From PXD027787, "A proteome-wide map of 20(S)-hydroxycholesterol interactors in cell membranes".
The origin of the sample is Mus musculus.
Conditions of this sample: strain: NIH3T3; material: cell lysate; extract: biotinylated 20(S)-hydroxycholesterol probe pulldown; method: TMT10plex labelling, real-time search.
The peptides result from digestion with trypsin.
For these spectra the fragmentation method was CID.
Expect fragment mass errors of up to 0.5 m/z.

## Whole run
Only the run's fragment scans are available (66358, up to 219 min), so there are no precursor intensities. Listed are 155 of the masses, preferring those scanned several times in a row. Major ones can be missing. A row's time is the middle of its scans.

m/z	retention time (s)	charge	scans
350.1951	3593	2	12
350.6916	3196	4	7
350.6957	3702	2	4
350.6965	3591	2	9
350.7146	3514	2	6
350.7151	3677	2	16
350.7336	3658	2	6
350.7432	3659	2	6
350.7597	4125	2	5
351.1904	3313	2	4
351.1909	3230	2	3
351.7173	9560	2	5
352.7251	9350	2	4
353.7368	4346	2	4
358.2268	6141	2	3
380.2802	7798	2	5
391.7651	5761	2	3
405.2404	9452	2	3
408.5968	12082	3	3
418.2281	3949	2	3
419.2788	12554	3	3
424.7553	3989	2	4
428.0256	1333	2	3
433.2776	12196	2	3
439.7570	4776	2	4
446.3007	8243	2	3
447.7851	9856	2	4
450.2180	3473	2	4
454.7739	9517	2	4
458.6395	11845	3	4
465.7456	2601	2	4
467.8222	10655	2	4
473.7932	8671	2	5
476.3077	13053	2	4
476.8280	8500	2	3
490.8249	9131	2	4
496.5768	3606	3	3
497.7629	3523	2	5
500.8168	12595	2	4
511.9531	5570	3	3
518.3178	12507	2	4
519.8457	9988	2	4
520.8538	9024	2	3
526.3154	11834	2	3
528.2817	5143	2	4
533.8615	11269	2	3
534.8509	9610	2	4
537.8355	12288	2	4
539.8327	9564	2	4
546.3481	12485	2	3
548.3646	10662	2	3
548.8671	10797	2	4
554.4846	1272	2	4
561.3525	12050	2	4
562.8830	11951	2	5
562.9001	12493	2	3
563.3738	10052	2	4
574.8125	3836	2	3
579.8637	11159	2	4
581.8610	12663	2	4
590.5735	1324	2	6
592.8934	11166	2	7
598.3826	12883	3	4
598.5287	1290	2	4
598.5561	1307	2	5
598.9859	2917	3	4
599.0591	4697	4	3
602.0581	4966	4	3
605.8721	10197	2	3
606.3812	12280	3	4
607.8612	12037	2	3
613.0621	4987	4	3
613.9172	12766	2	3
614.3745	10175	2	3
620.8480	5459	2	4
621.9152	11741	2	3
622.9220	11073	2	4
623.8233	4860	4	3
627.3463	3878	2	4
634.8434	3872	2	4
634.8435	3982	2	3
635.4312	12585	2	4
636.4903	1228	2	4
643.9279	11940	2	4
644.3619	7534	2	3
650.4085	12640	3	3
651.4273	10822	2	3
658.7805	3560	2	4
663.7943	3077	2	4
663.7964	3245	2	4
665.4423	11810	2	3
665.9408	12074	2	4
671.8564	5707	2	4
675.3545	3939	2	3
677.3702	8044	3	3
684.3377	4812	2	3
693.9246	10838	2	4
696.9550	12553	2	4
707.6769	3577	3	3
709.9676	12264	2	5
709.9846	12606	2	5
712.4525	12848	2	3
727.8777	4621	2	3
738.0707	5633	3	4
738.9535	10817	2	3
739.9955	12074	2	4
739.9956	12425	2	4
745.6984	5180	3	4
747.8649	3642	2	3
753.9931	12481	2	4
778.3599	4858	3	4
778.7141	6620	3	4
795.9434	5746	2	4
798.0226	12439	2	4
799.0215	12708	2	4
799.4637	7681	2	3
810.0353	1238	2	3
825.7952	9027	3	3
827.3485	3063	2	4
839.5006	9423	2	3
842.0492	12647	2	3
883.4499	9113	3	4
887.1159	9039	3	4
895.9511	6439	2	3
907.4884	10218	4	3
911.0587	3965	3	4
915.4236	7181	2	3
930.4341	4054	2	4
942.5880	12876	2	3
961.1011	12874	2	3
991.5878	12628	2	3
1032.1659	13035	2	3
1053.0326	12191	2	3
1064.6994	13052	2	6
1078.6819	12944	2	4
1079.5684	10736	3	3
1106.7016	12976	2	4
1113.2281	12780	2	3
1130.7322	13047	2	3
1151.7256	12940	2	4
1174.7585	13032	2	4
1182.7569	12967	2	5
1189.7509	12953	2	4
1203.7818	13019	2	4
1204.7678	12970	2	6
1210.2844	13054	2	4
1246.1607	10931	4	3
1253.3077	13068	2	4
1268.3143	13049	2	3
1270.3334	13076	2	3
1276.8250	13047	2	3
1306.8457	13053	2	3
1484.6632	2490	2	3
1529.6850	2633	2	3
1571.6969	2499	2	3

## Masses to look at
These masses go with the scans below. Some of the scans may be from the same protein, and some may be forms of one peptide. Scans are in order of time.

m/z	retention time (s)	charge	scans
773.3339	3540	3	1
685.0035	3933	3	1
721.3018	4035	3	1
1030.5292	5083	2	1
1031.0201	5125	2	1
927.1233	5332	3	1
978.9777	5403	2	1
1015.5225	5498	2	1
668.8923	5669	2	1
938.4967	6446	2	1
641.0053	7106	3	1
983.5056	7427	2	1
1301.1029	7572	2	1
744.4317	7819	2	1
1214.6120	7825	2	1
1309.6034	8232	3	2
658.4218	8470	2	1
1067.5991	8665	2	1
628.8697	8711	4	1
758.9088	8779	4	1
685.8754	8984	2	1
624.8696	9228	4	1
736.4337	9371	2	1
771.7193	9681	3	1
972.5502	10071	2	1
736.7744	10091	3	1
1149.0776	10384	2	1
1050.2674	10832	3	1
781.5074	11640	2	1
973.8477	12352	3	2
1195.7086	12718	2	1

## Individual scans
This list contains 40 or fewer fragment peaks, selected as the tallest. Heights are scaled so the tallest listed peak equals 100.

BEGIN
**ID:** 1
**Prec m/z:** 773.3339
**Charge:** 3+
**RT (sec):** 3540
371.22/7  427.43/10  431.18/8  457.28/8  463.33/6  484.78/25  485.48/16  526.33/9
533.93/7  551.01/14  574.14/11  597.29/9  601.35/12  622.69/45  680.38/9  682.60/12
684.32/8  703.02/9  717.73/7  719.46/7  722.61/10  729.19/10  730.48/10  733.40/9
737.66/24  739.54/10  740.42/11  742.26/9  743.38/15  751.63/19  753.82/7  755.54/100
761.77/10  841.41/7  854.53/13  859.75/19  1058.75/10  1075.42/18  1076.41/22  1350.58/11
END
Assignments: 427.43 b6++, 484.78 b7++, 601.35 y4, 622.69 b9++, 729.19 b11-H2O++, 733.40 y11++, 854.53 y13++, 859.75 b13++, 1075.42 y8, 1350.58 y10
Peptide matches:
- (+229.16)-RGPALEDC(+57.02)DC(+57.02)AQDEHC(+57.02)R	90%
Protein: Growth arrest-specific protein 1 (Gas1, Q01721)

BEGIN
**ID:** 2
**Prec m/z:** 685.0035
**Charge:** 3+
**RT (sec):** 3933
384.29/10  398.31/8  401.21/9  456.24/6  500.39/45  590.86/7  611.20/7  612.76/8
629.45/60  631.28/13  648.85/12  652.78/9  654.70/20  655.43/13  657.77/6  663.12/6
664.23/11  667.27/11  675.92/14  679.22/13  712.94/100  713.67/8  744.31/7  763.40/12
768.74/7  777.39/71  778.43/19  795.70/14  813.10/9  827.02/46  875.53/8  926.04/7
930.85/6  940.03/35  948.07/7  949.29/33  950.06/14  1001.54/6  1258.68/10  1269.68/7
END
Assignments: 384.29 y3-NH3, 398.31 b5++, 401.21 y3, 456.24 b2-NH3, 500.39 y4, 590.86 b8++, 629.45 y5, 655.43 b9++, 667.27 b4, 679.22 p-H2O+++, 712.94 b10++, 744.31 y6, 777.39 b11++, 795.70 b5, 827.02 b12++, 940.03 b14++, 1001.54 y8, 1258.68 y10
Peptide matches:
- (+229.16)-SRPPQPC(+57.02)QEDEVPER	99%
Protein: Phospholipid phosphatase 2 (Plpp2, Q9DAX2)

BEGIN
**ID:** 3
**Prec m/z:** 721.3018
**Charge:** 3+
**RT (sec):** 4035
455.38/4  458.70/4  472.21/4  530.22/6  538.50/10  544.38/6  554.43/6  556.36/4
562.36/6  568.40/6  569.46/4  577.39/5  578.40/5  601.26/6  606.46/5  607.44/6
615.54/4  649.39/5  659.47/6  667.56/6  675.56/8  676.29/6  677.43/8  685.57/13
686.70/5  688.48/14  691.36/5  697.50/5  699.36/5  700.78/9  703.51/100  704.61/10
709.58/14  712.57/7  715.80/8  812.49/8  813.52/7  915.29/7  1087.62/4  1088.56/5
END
Assignments: 455.38 b3, 472.21 y3, 538.50 y8++, 544.38 b8++, 568.40 b4, 601.26 y4, 697.50 b5, 812.49 b6, 915.29 y7, 1087.62 b8
Peptide matches:
- (+229.16)-GPALEDC(+57.02)DC(+57.02)AQDEHC(+57.02)R	99%
Protein: Growth arrest-specific protein 1 (Gas1, Q01721)

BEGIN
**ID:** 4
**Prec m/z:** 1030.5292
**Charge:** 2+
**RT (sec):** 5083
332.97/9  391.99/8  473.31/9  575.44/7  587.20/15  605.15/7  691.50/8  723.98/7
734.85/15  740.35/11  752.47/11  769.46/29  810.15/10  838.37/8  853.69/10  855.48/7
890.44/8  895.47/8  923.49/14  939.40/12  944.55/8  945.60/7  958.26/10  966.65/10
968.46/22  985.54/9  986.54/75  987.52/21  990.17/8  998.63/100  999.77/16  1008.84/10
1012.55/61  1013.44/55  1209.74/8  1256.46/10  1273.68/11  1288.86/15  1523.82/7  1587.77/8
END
Assignments: 473.31 y2, 587.20 b3, 740.35 y5-NH3, 769.46 b5-H2O, 944.55 y7-NH3, 1012.55 b7, 1273.68 y10, 1587.77 b13
Peptide matches:
- (+229.16)-NQDEAPQSGM(+15.99)NGLPK(+229.16)	90%
Protein: Sarcoplasmic/endoplasmic reticulum calcium ATPase regulator ARLN (Arln, Q99M08)

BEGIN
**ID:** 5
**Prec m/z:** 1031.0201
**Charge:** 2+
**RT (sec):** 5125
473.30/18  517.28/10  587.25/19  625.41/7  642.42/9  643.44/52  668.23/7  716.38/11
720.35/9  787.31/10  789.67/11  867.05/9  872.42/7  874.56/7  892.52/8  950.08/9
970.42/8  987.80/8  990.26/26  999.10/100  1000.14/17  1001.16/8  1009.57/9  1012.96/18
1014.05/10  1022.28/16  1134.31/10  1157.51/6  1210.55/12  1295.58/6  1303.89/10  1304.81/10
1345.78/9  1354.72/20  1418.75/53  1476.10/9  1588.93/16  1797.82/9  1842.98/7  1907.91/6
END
Assignments: 473.30 y2, 587.25 b3, 625.41 y4-H2O, 643.44 y4, 716.38 b4, 787.31 b5, 1022.28 p-H2O++, 1303.89 b10, 1304.81 b10 iso1, 1345.78 y11, 1418.75 b11, 1588.93 b13
Peptide matches:
- (+229.16)-NQDEAPQSGM(+15.99)N(+0.98)GLPK(+229.16)	98%
Protein: Sarcoplasmic/endoplasmic reticulum calcium ATPase regulator ARLN (Arln, Q99M08)

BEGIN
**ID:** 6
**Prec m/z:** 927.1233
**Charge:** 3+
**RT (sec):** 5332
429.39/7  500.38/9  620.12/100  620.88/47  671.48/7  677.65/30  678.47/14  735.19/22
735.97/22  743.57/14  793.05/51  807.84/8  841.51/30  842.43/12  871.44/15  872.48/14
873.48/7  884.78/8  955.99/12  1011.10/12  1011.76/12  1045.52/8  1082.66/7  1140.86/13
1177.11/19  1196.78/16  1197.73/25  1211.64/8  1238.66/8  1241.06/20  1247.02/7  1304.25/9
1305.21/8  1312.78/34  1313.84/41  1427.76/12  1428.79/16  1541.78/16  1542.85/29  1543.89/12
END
Assignments: 429.39 b3, 500.38 b4, 620.12 y15++, 677.65 y16++, 735.19 y17++, 743.57 b7, 841.51 y11, 842.43 y11 iso1, 871.44 b8, 1140.86 y25++, 1196.78 b11, 1211.64 y27++, 1238.66 y15, 1541.78 b14
Peptide matches:
- (+229.16)-AGAAGGEQPLDDDDGLARPGGGAAAAGGR	90%
Protein: Growth arrest-specific protein 1 (Gas1, Q01721)

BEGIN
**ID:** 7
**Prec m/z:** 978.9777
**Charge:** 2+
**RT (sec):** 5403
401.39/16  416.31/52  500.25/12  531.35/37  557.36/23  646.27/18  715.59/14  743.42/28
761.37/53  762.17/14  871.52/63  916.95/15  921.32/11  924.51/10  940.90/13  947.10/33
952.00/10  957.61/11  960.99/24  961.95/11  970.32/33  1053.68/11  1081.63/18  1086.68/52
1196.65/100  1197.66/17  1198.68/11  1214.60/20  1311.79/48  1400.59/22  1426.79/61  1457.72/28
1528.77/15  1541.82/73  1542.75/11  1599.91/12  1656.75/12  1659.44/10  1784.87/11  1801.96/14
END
Relative to scan 6, the neutral mass is about 822.41 Da lighter. Recurring here: scan 6's b4, b7, b8, b11 and b14. Shifted by that mass: scan 6's y15 to 416.31 (y4 here).
Assignments: 401.39 a3, 416.31 y4, 500.25 b4, 531.35 y5, 557.36 b5, 646.27 y6, 743.42 b7, 761.37 y7, 871.52 b8, 970.32 p-H2O++, 1053.68 a10, 1081.63 b10, 1086.68 y10, 1196.65 b11, 1197.66 b11 iso1, 1214.60 y11, 1311.79 b12, 1400.59 y13, 1426.79 b13, 1457.72 y14, 1528.77 y15, 1541.82 b14, 1542.75 b14 iso1, 1599.91 y16, 1656.75 y17
Peptide matches:
- (+229.16)-AGAAGGEQPLDDDDGLAR	99%
Protein: Growth arrest-specific protein 1 (Gas1, Q01721)

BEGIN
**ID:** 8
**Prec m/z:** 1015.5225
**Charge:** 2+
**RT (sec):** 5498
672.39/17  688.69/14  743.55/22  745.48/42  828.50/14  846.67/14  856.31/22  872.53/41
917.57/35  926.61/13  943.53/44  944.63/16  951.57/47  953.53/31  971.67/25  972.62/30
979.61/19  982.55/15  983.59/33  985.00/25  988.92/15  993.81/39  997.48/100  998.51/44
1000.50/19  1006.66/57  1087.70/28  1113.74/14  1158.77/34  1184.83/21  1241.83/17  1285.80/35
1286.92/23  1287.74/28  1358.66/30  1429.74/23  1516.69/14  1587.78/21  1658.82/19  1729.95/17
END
Assignments: 672.39 b6, 743.55 b7, 745.48 y7, 828.50 y8-H2O, 846.67 y8, 872.53 b8, 917.57 y9, 943.53 b9, 944.63 b9 iso1, 982.55 b10-H2O, 1000.50 b10, 1006.66 p-H2O++, 1087.70 y11, 1113.74 b11, 1158.77 y12, 1184.83 b12, 1285.80 b13, 1286.92 b13 iso1, 1287.74 y13, 1358.66 y14, 1429.74 y15, 1516.69 y16, 1587.78 y17, 1658.82 y18, 1729.95 y19
Peptide matches:
- (+229.16)-AAAASAAEAGIATPGTEGER	99%
Protein: Isoform Rpn10B of 26S proteasome non-ATPase regulatory subunit 4 (Psmd4, O35226-2) (or a close relative)

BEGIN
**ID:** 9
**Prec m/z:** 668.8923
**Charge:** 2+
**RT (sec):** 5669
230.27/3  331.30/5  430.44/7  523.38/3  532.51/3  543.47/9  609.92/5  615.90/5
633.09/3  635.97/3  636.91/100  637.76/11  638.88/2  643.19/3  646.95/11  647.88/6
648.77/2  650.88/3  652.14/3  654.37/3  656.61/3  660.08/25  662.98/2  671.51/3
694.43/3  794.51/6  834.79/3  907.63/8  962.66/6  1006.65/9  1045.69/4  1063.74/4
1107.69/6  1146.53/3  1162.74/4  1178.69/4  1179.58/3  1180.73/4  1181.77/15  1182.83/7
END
Assignments: 331.30 b1, 430.44 b2, 543.47 b3, 660.08 p-H2O++, 671.51 b4, 794.51 y6, 907.63 y7, 962.66 b6, 1006.65 y8, 1045.69 b7-H2O, 1063.74 b7, 1162.74 b8
Peptide matches:
- (+229.16)-TVIQYQTVR	99%
Protein: CTD nuclear envelope phosphatase 1 (Ctdnep1, Q3TP92)

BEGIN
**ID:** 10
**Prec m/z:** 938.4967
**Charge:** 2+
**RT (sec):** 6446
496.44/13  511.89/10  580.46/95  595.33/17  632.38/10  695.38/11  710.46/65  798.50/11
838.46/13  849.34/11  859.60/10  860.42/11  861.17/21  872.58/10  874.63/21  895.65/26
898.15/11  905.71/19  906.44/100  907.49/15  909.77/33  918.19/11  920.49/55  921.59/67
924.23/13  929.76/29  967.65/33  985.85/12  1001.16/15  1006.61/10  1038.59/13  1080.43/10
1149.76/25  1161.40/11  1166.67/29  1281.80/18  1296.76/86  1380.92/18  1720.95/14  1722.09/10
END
Assignments: 496.44 b2, 580.46 y3, 595.33 b3, 695.38 y4, 710.46 b4, 838.46 b5, 909.77 y6, 929.76 p-H2O++, 967.65 b6, 1038.59 y7, 1080.43 b7, 1149.76 y8-NH3, 1166.67 y8, 1281.80 y9, 1296.76 b9, 1380.92 y10
Peptide matches:
- (+229.16)-HEVDQELTDGFK(+229.16)	99%
Protein: Torsin-1A-interacting protein 1 (Tor1aip1, Q921T2)

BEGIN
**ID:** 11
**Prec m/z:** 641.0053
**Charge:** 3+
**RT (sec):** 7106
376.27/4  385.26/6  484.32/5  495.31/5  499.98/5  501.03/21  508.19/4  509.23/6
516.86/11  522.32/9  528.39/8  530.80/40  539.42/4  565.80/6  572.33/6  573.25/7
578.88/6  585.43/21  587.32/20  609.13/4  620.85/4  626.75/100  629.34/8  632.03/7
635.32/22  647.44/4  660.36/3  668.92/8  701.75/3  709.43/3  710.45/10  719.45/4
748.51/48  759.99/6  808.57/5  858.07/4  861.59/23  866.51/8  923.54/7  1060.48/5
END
Assignments: 385.26 y3, 484.32 y4, 530.80 b8++, 539.42 b3, 585.43 y5, 635.32 p-H2O+++, 668.92 b10++, 710.45 b11-H2O++, 719.45 b11++, 861.59 y7, 1060.48 b8
Peptide matches:
- (+229.16)-GDHTFADSYITVLPR	95%
Protein: Membrane-associated phosphatidylinositol transfer protein 2 (Pitpnm2, Q6ZPQ6)

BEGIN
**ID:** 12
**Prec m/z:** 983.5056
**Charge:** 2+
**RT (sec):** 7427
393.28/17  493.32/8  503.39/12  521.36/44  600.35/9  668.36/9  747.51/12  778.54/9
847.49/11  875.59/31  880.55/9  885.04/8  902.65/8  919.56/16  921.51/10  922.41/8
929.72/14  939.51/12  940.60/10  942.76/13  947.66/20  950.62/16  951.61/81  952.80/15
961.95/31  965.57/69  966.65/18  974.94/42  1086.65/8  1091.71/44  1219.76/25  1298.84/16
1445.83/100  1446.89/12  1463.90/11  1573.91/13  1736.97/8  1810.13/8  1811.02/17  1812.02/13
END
Assignments: 393.28 b1, 493.32 a2, 503.39 b2-H2O, 521.36 b2, 600.35 b3-H2O, 668.36 y5, 747.51 b4, 778.54 y13-H2O++, 847.49 a5, 875.59 b5, 880.55 y7, 974.94 p-H2O++, 1086.65 b7, 1091.71 y9, 1219.76 y10, 1298.84 b9, 1445.83 y12, 1446.89 y12 iso1, 1573.91 y13
Peptide matches:
- (+229.16)-YQPEQPNLVYQMAR	90%
Protein: High affinity cationic amino acid transporter 1 (Slc7a1, Q09143)

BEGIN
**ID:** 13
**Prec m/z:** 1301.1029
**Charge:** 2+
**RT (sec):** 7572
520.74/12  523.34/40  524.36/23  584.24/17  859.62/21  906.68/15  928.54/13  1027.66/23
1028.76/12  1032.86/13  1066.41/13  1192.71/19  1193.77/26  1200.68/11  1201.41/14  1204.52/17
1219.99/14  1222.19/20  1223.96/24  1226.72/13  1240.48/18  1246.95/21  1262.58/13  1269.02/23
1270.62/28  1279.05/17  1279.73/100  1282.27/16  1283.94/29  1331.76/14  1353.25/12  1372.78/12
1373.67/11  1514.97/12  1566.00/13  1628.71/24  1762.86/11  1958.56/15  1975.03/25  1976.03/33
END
Assignments: no assignments
Peptide matches: not identified

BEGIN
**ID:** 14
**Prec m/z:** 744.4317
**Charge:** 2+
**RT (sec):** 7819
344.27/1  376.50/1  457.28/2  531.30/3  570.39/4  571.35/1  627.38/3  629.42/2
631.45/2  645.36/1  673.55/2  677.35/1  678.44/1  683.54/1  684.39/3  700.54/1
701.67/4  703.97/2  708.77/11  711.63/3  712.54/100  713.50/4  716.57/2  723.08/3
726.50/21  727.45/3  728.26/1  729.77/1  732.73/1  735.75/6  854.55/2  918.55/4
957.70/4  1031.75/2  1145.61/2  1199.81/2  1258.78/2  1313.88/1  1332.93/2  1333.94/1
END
Assignments: 570.39 b3, 571.35 b3 iso1, 627.38 b4, 712.54 a5, 918.55 y8, 1031.75 y9
Peptide matches:
- (+229.16)-NLLGLGQQM(+15.99)LR	90%
Protein: High affinity cationic amino acid transporter 1 (Slc7a1, Q09143)

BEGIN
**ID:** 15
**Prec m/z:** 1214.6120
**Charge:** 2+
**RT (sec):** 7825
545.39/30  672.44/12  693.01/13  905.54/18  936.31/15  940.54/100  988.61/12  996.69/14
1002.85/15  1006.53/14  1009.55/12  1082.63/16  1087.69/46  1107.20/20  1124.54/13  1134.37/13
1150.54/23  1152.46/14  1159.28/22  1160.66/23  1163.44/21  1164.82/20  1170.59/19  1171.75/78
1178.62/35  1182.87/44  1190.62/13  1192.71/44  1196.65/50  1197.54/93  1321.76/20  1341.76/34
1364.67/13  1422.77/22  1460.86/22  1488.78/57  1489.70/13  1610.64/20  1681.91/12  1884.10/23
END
Assignments: 545.39 b3, 672.44 y6-NH3, 905.54 b7, 940.54 y9, 988.61 b8-H2O, 1006.53 b8, 1087.69 y10, 1160.66 b10-H2O, 1178.62 b10, 1321.76 y12, 1341.76 b11, 1422.77 y13, 1460.86 a12, 1488.78 b12, 1489.70 b12 iso1, 1681.91 y16, 1884.10 y18
Peptide matches:
- (+229.16)-SLDTTASTTAYFPPGATLNDR	90%
Protein: DnaJ homolog subfamily C member 10 (Dnajc10, Q9DC23)

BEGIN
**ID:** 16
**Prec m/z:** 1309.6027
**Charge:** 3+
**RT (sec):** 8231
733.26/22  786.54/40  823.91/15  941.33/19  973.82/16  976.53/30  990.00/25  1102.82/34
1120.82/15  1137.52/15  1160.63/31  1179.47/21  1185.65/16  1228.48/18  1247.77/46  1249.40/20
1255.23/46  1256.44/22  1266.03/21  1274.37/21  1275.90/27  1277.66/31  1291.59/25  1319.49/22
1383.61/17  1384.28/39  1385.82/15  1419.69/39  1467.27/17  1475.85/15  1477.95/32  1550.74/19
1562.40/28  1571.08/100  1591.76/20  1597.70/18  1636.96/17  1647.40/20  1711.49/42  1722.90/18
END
Assignments: 733.26 y6, 786.54 b5, 823.91 y12++, 976.53 y8, 1102.82 y17++, 1160.63 y10 or b8, 1275.90 b9, 1319.49 b19++, 1383.61 y22++ or b20++, 1475.85 b22++, 1477.95 y24++, 1550.74 b11, 1571.08 y25++, 1597.70 b24++, 1711.49 b26++, 1722.90 b13
Peptide matches:
- (+229.16)-DNLTLWTSDM(+15.99)QGDGEEQNK(+229.16)EALQDVEDENQ as its M+1 isotope	50%
- (+229.16)-DNLTLWTSDM(+15.99)QGDGEEQN(+0.98)K(+229.16)EALQDVEDENQ	15%
- (+229.16)-DN(+0.98)LTLWTSDM(+15.99)QGDGEEQNK(+229.16)EALQDVEDENQ	10%
- (+229.16)-DNLTLWTSDM(+15.99)QGDGEEQ(+0.98)NK(+229.16)EALQDVEDENQ	5%
Protein: 14-3-3 protein epsilon (Ywhae, P62259)

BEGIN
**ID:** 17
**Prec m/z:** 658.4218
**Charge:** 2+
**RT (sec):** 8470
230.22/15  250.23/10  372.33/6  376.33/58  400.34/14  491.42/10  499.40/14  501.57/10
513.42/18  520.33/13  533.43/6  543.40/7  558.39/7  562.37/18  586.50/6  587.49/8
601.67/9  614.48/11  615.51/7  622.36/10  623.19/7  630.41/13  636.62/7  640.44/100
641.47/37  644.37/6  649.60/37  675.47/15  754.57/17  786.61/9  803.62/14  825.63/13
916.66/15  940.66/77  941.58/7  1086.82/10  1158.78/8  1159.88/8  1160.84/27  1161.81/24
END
Assignments: 372.33 a2, 376.33 y1, 400.34 b2, 491.42 y2, 513.42 b3, 562.37 y3, 649.60 p-H2O++, 675.47 y4, 754.57 b5, 786.61 y5-NH3, 803.62 y5, 825.63 b6, 916.66 y6, 940.66 b7, 941.58 b7 iso1
Peptide matches:
- (+229.16)-GLLQLADK(+229.16)	99%
Protein: Magnesium transporter NIPA3 (Nipal1, Q8BMW7)

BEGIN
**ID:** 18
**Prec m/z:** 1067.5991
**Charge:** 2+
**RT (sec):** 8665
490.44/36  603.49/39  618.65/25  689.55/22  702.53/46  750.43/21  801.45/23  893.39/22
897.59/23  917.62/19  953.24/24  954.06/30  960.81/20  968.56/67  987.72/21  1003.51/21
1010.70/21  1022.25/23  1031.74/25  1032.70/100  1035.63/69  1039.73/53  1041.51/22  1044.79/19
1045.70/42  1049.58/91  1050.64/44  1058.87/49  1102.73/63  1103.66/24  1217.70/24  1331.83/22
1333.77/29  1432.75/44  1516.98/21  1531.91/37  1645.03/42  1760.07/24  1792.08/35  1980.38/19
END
Assignments: 490.44 y2 or b2, 603.49 y3, 618.65 b3, 689.55 b4, 702.53 y4, 801.45 y5, 917.62 b6, 1031.74 y7, 1032.70 b7, 1058.87 p-H2O++, 1102.73 y8, 1217.70 y9, 1331.83 y10, 1333.77 b10, 1432.75 b11, 1516.98 y12, 1531.91 b12, 1645.03 y13 or b13, 1792.08 y14
Peptide matches:
- (+229.16)-IFQANNDATEVVLNK(+229.16)	99%
Protein: Neuropilin-2 (Nrp2, O35375)

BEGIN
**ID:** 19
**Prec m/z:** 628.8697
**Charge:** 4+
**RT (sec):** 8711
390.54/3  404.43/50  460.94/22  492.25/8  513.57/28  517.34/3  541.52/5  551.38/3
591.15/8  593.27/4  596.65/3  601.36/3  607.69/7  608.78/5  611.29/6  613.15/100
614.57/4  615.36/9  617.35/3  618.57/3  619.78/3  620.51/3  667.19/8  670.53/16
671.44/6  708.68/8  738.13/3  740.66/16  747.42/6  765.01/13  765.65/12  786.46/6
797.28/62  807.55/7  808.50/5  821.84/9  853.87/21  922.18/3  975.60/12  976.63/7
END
Assignments: 404.43 b5++, 460.94 b6++, 513.57 b9+++ or a3, 541.52 b3, 591.15 b8++, 615.36 y13+++, 667.19 y9++, 670.53 b4, 671.44 b4 iso1, 740.66 y10++, 797.28 y11++, 807.55 b5, 853.87 y12++, 922.18 y13++, 975.60 y8, 976.63 y8 iso1
Peptide matches:
- (+229.16)-IVVEHIIM(+15.99)K(+229.16)PSC(+57.02)PLFVR	99%
Protein: Transmembrane protein 33 (Tmem33, Q9CR67)

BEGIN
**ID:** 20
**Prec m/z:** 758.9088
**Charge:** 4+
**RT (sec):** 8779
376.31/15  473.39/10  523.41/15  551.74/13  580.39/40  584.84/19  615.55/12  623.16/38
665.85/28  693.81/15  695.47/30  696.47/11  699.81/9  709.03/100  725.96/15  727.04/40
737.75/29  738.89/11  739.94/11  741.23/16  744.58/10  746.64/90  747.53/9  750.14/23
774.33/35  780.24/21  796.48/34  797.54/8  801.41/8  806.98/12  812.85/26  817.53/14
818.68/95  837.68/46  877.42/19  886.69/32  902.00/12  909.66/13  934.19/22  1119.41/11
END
Relative to scan 10, the neutral mass is about 1156.63 Da heavier. The peaks in common include scan 10's y3, y4 and y6.
Assignments: 376.31 y1, 523.41 y2, 551.74 b11+++, 580.39 y3, 584.84 b12+++, 623.16 b13+++, 665.85 b14+++, 695.47 y4, 696.47 y4 iso1, 709.03 b15+++, 746.64 b16+++ or y11-H2O++, 780.24 b17+++, 796.48 y5, 797.54 y5 iso1, 806.98 y17+++, 817.53 b6, 818.68 b18+++ or b11-NH3++, 837.68 b19+++, 886.69 b20+++, 909.66 y6, 934.19 b13++, 1119.41 b16++
Peptide matches:
- (+229.16)-AAQDSDLVK(+229.16)HEVDQELTDGFK(+229.16)	99%
Protein: Torsin-1A-interacting protein 1 (Tor1aip1, Q921T2)

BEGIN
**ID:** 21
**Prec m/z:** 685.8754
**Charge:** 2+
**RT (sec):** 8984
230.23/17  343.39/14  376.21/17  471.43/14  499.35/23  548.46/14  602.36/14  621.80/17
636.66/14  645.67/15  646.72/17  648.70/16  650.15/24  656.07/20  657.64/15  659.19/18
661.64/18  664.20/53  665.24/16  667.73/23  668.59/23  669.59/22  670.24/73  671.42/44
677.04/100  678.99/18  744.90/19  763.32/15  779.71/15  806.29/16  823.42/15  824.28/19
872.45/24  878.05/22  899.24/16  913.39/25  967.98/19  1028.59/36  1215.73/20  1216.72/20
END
Assignments: 343.39 b1, 471.43 a3, 499.35 b3, 677.04 p-H2O++, 872.45 y6, 1028.59 y8
Peptide matches:
- (+229.16)-LGVWYNSFR	80%
Protein: Peroxiredoxin-like 2A (Prxl2a, Q9CYH2), if the peptide is right

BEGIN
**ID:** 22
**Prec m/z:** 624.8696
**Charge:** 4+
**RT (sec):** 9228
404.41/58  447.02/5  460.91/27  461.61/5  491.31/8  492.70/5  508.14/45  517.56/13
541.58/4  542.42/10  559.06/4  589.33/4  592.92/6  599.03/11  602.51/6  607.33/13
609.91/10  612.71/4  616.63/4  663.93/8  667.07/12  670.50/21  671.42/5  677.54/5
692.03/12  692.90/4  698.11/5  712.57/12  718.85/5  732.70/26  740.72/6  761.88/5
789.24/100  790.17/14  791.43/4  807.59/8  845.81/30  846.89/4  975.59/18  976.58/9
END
Relative to scan 19, this peptide measures about 16.00 Da lighter. Recurring here: that scan's b3, b4, b5, b5++, b6++, y8 and y9++. Moved by the same mass, divided by the ion's charge: that scan's y10++ to 732.70, y11++ to 789.24, y12++ to 845.81, y13+++ to 609.91.
Assignments: 404.41 b5++, 460.91 b6++, 508.14 b9+++, 517.56 b7++, 541.58 b3, 609.91 y13+++, 667.07 y9++, 670.50 b4, 671.42 b4 iso1, 732.70 y10++, 789.24 y11++, 791.43 y6, 807.59 b5, 845.81 y12++, 975.59 y8, 976.58 y8 iso1
Peptide matches:
- (+229.16)-IVVEHIIMK(+229.16)PSC(+57.02)PLFVR	99%
Protein: Transmembrane protein 33 (Tmem33, Q9CR67)

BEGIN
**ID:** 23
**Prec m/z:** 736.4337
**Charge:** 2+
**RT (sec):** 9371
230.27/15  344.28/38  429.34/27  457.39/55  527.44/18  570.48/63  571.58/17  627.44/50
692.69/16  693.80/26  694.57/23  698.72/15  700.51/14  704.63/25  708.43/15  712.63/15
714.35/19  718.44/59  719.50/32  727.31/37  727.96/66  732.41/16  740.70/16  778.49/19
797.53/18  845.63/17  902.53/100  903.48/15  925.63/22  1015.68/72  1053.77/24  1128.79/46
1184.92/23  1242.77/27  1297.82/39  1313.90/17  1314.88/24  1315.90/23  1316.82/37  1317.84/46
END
Against scan 14, the neutral mass is about 16.00 Da lighter. Recurring here: scan 14's b3 and b4. Moved by the same mass: scan 14's y8 to 902.53, y9 to 1015.68.
Assignments: 344.28 b1, 429.34 a2, 457.39 b2, 570.48 b3, 571.58 b3 iso1, 627.44 b4, 727.31 p-H2O++, 732.41 y6, 740.70 b5, 797.53 b6, 845.63 y7, 902.53 y8, 903.48 y8 iso1, 925.63 b7, 1015.68 y9, 1053.77 b8, 1128.79 y10, 1297.82 b10
Peptide matches:
- (+229.16)-NLLGLGQQMLR	99%
Protein: High affinity cationic amino acid transporter 1 (Slc7a1, Q09143)

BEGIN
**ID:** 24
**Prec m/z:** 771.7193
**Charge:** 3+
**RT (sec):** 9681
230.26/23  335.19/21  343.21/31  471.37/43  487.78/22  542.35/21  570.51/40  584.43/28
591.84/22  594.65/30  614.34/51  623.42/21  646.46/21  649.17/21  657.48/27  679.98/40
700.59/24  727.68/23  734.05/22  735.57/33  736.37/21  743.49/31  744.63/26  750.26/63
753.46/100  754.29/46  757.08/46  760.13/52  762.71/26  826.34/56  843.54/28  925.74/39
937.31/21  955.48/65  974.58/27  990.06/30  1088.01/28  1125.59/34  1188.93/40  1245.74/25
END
Assignments: 335.19 y2, 343.21 b1, 584.43 b3, 623.42 b9++, 679.98 b10++, 727.68 y12++, 735.57 b11-H2O++, 826.34 y6, 925.74 b14++, 937.31 y7-H2O, 955.48 y7, 974.58 b6, 990.06 b15++, 1125.59 y9, 1188.93 b8, 1245.74 b9
Peptide matches:
- (+229.16)-LLQFQDLTGIESM(+15.99)EQC(+57.02)R	99%
Protein: FAS-associated factor 2 (Faf2, Q3TDN2)

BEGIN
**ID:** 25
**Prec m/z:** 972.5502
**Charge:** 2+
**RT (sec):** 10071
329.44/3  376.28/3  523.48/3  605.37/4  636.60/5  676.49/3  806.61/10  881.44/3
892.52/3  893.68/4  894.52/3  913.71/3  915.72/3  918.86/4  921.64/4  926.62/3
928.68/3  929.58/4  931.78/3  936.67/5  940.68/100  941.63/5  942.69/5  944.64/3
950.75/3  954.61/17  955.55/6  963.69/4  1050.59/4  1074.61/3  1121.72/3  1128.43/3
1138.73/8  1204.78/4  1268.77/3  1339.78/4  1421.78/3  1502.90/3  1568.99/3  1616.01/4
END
Assignments: 329.44 b1, 376.28 y1, 523.48 y2, 605.37 b3, 636.60 y3, 676.49 b4, 806.61 y5, 921.64 y6, 963.69 p-H2O++, 1050.59 y7, 1121.72 y8, 1138.73 b8, 1268.77 y9, 1339.78 y10, 1421.78 b11, 1502.90 y11, 1568.99 b12, 1616.01 y12
Peptide matches:
- (+229.16)-VIYAM(+15.99)AEDGLLFK(+229.16)	99%
Protein: High affinity cationic amino acid transporter 1 (Slc7a1, Q09143) (or a close relative)

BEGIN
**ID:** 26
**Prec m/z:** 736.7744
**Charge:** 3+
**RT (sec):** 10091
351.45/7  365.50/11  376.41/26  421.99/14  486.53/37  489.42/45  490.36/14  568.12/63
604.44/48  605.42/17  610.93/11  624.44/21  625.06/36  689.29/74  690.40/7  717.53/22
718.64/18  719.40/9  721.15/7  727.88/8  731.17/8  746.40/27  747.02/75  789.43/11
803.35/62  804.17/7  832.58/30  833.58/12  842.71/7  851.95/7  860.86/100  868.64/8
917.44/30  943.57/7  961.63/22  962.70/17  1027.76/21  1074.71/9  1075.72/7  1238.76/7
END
Assignments: 365.50 b3++, 376.41 y1, 421.99 b4++, 486.53 b5++, 489.42 y2, 490.36 y2 iso1, 568.12 b6++, 604.44 y3, 605.42 y3 iso1, 624.44 b7++, 689.29 b8++, 717.53 y4, 731.17 p-H2O+++, 746.40 b9++, 803.35 b10++, 832.58 y5, 833.58 y5 iso1, 842.71 b4, 860.86 b11++, 917.44 b12++, 943.57 y6-H2O, 961.63 y6, 962.70 y6 iso1, 1074.71 y7, 1075.72 y7 iso1
Peptide matches:
- (+229.16)-K(+229.16)AALEYLEDIDLK(+229.16)	99%
Protein: Peroxiredoxin-like 2A (Prxl2a, Q9CYH2)

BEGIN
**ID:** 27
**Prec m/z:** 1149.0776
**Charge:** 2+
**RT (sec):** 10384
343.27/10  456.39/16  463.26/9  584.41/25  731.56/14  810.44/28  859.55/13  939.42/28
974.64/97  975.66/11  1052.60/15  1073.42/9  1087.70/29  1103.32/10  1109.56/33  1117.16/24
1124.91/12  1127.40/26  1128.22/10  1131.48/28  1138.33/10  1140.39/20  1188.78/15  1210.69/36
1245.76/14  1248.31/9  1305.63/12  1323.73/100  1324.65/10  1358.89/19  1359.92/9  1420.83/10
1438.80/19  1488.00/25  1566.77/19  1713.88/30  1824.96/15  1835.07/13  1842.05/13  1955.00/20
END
Against scan 24, the neutral mass is about 16.00 Da lighter. The peaks in common include scan 24's b1, b3, b6, b8 and b9. Moved by the same mass: scan 24's y6 to 810.44, y7 to 939.42, y9 to 1109.56.
Assignments: 343.27 b1, 456.39 b2, 463.26 y3, 584.41 b3, 731.56 b4, 810.44 y6, 859.55 b5, 939.42 y7, 974.64 b6, 975.66 b6 iso1, 1052.60 y8, 1087.70 b7, 1109.56 y9, 1140.39 p-H2O++, 1188.78 b8, 1210.69 y10, 1245.76 b9, 1305.63 y11-H2O, 1323.73 y11, 1324.65 y11 iso1, 1358.89 b10, 1359.92 b10 iso1, 1438.80 y12, 1488.00 b11, 1566.77 y13, 1713.88 y14, 1824.96 y15-NH3, 1835.07 b14, 1842.05 y15, 1955.00 y16
Peptide matches:
- (+229.16)-LLQFQDLTGIESMEQC(+57.02)R	99%
Protein: FAS-associated factor 2 (Faf2, Q3TDN2)

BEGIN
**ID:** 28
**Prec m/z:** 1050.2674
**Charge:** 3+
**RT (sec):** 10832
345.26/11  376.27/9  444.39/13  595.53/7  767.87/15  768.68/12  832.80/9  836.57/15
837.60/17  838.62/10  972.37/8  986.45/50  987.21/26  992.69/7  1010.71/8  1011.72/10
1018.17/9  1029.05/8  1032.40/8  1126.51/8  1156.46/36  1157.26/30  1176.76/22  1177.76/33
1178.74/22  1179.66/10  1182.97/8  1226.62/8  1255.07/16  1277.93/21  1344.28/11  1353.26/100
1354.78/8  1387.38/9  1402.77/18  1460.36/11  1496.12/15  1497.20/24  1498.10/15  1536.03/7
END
Assignments: no assignments
Peptide matches: unidentified

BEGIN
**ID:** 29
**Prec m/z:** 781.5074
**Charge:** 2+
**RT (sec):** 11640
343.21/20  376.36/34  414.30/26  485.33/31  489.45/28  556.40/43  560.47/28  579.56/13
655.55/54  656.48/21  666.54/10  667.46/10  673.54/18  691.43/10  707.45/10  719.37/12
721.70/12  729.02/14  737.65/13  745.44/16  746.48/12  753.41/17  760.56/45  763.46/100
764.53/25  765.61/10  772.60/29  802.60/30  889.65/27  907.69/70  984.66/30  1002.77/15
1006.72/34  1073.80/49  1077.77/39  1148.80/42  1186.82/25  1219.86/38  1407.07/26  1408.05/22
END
Assignments: 343.21 b1, 376.36 y1, 414.30 b2, 485.33 b3, 489.45 y2, 556.40 b4, 560.47 y3, 655.55 b5, 673.54 y4, 760.56 y5, 772.60 p-H2O++, 802.60 b6, 889.65 b7, 907.69 y6, 984.66 b8-H2O, 1002.77 b8, 1006.72 y7, 1073.80 b9, 1077.77 y8, 1148.80 y9, 1186.82 b10, 1219.86 y10
Peptide matches:
- (+229.16)-LAAAVFSLAIK(+229.16)	99%
Protein: Outer mitochondrial transmembrane helix translocase (Atad1, Q9D5T0)

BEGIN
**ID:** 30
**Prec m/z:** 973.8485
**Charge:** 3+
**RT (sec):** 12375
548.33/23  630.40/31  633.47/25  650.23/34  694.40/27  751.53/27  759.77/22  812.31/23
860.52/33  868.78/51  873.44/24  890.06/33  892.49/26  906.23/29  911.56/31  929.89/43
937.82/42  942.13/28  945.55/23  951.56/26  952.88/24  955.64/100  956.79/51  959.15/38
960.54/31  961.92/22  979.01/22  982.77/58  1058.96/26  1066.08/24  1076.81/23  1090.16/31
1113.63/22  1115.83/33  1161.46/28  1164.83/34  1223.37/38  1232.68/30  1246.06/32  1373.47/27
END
Assignments: 630.40 y6, 873.44 b15++, 892.49 y8, 911.56 b7, 945.55 y9-H2O, 979.01 b17++, 982.77 b8, 1076.81 y10, 1090.16 y21++, 1373.47 b25++
Peptide matches:
- (+229.16)-VVELAGLAPGPFC(+57.02)GM(+15.99)VLADFGAEVVR	60%
Protein: Alpha-methylacyl-CoA racemase (Amacr, O09174), if the peptide is right

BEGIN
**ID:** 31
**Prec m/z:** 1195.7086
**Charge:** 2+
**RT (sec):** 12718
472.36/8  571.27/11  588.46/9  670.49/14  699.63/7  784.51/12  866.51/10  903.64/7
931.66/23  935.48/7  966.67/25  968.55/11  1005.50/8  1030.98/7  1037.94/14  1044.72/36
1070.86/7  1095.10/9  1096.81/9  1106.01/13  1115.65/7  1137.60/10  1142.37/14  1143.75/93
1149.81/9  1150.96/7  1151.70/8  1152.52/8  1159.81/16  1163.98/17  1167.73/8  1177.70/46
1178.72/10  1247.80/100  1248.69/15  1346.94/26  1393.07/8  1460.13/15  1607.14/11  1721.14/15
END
Assignments: 472.36 b2, 588.46 y3, 670.49 b4, 784.51 b5, 866.51 y5, 903.64 a6, 931.66 b6, 1044.72 b7, 1115.65 a8, 1143.75 b8, 1247.80 y9, 1248.69 y9 iso1, 1346.94 y10, 1460.13 y11, 1607.14 y12, 1721.14 y13
Peptide matches:
- (+229.16)-IEVVNFLVPNAVYDIVK(+229.16)	99%
Protein: Erlin-2 (Erlin2, Q8BFZ9)

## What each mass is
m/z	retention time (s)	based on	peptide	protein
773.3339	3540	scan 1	(+229.16)-RGPALEDC(+57.02)DC(+57.02)AQDEHC(+57.02)R	Gas1
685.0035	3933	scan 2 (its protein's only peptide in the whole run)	(+229.16)-SRPPQPC(+57.02)QEDEVPER	Plpp2 (rests on one peptide)
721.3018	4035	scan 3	(+229.16)-GPALEDC(+57.02)DC(+57.02)AQDEHC(+57.02)R	Gas1
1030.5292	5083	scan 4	(+229.16)-NQDEAPQSGM(+15.99)NGLPK(+229.16)	Arln
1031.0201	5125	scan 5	(+229.16)-NQDEAPQSGM(+15.99)N(+0.98)GLPK(+229.16)	Arln
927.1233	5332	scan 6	(+229.16)-AGAAGGEQPLDDDDGLARPGGGAAAAGGR	Gas1
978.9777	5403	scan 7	(+229.16)-AGAAGGEQPLDDDDGLAR	Gas1
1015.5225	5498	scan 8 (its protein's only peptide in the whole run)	(+229.16)-AAAASAAEAGIATPGTEGER	Psmd4 (or a close relative) (rests on one peptide)
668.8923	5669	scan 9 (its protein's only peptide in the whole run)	(+229.16)-TVIQYQTVR	Ctdnep1 (rests on one peptide)
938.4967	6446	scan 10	(+229.16)-HEVDQELTDGFK(+229.16)	Tor1aip1
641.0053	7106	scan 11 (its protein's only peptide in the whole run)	(+229.16)-GDHTFADSYITVLPR	Pitpnm2 (rests on one peptide)
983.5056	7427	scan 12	(+229.16)-YQPEQPNLVYQMAR	Slc7a1
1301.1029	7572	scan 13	unassigned	-
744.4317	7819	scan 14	(+229.16)-NLLGLGQQM(+15.99)LR	Slc7a1
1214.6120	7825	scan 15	(+229.16)-SLDTTASTTAYFPPGATLNDR	Dnajc10
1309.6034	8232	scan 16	(+229.16)-DNLTLWTSDM(+15.99)QGDGEEQNK(+229.16)EALQDVEDENQ as its M+1 isotope (modification uncertain)	Ywhae
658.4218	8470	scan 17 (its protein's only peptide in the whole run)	(+229.16)-GLLQLADK(+229.16)	Nipal1 (rests on one peptide)
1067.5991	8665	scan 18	(+229.16)-IFQANNDATEVVLNK(+229.16)	Nrp2
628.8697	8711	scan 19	(+229.16)-IVVEHIIM(+15.99)K(+229.16)PSC(+57.02)PLFVR	Tmem33
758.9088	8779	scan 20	(+229.16)-AAQDSDLVK(+229.16)HEVDQELTDGFK(+229.16)	Tor1aip1
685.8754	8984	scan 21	(+229.16)-LGVWYNSFR (uncertain)	Prxl2a, if the peptide is right
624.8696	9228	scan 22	(+229.16)-IVVEHIIMK(+229.16)PSC(+57.02)PLFVR	Tmem33
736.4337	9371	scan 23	(+229.16)-NLLGLGQQMLR	Slc7a1
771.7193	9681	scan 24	(+229.16)-LLQFQDLTGIESM(+15.99)EQC(+57.02)R	Faf2
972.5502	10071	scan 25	(+229.16)-VIYAM(+15.99)AEDGLLFK(+229.16)	Slc7a1 (or a close relative)
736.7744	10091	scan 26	(+229.16)-K(+229.16)AALEYLEDIDLK(+229.16)	Prxl2a
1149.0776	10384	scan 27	(+229.16)-LLQFQDLTGIESMEQC(+57.02)R	Faf2
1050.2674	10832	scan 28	unassigned	-
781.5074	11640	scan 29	(+229.16)-LAAAVFSLAIK(+229.16)	Atad1
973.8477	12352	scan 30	(+229.16)-VVELAGLAPGPFC(+57.02)GM(+15.99)VLADFGAEVVR (uncertain)	Amacr, if the peptide is right
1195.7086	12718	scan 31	(+229.16)-IEVVNFLVPNAVYDIVK(+229.16)	Erlin2

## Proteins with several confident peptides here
- Scans 1, 3, 6 and 7: 4 peptides of Growth arrest-specific protein 1 (Gas1, Q01721). These scans cover residues 118-134 and 271-299 of its 343 residues.
- Scans 10 and 20: 2 peptides of Torsin-1A-interacting protein 1 (Tor1aip1, Q921T2). These scans cover residues 462-482 of its 595 residues.
- Scans 12, 14, 23 and 25: 3 peptides of High affinity cationic amino acid transporter 1 (Slc7a1, Q09143). These scans cover residues 5-15, 354-366 and 425-438 of its 622 residues. 1 of the peptides could also come from a close relative.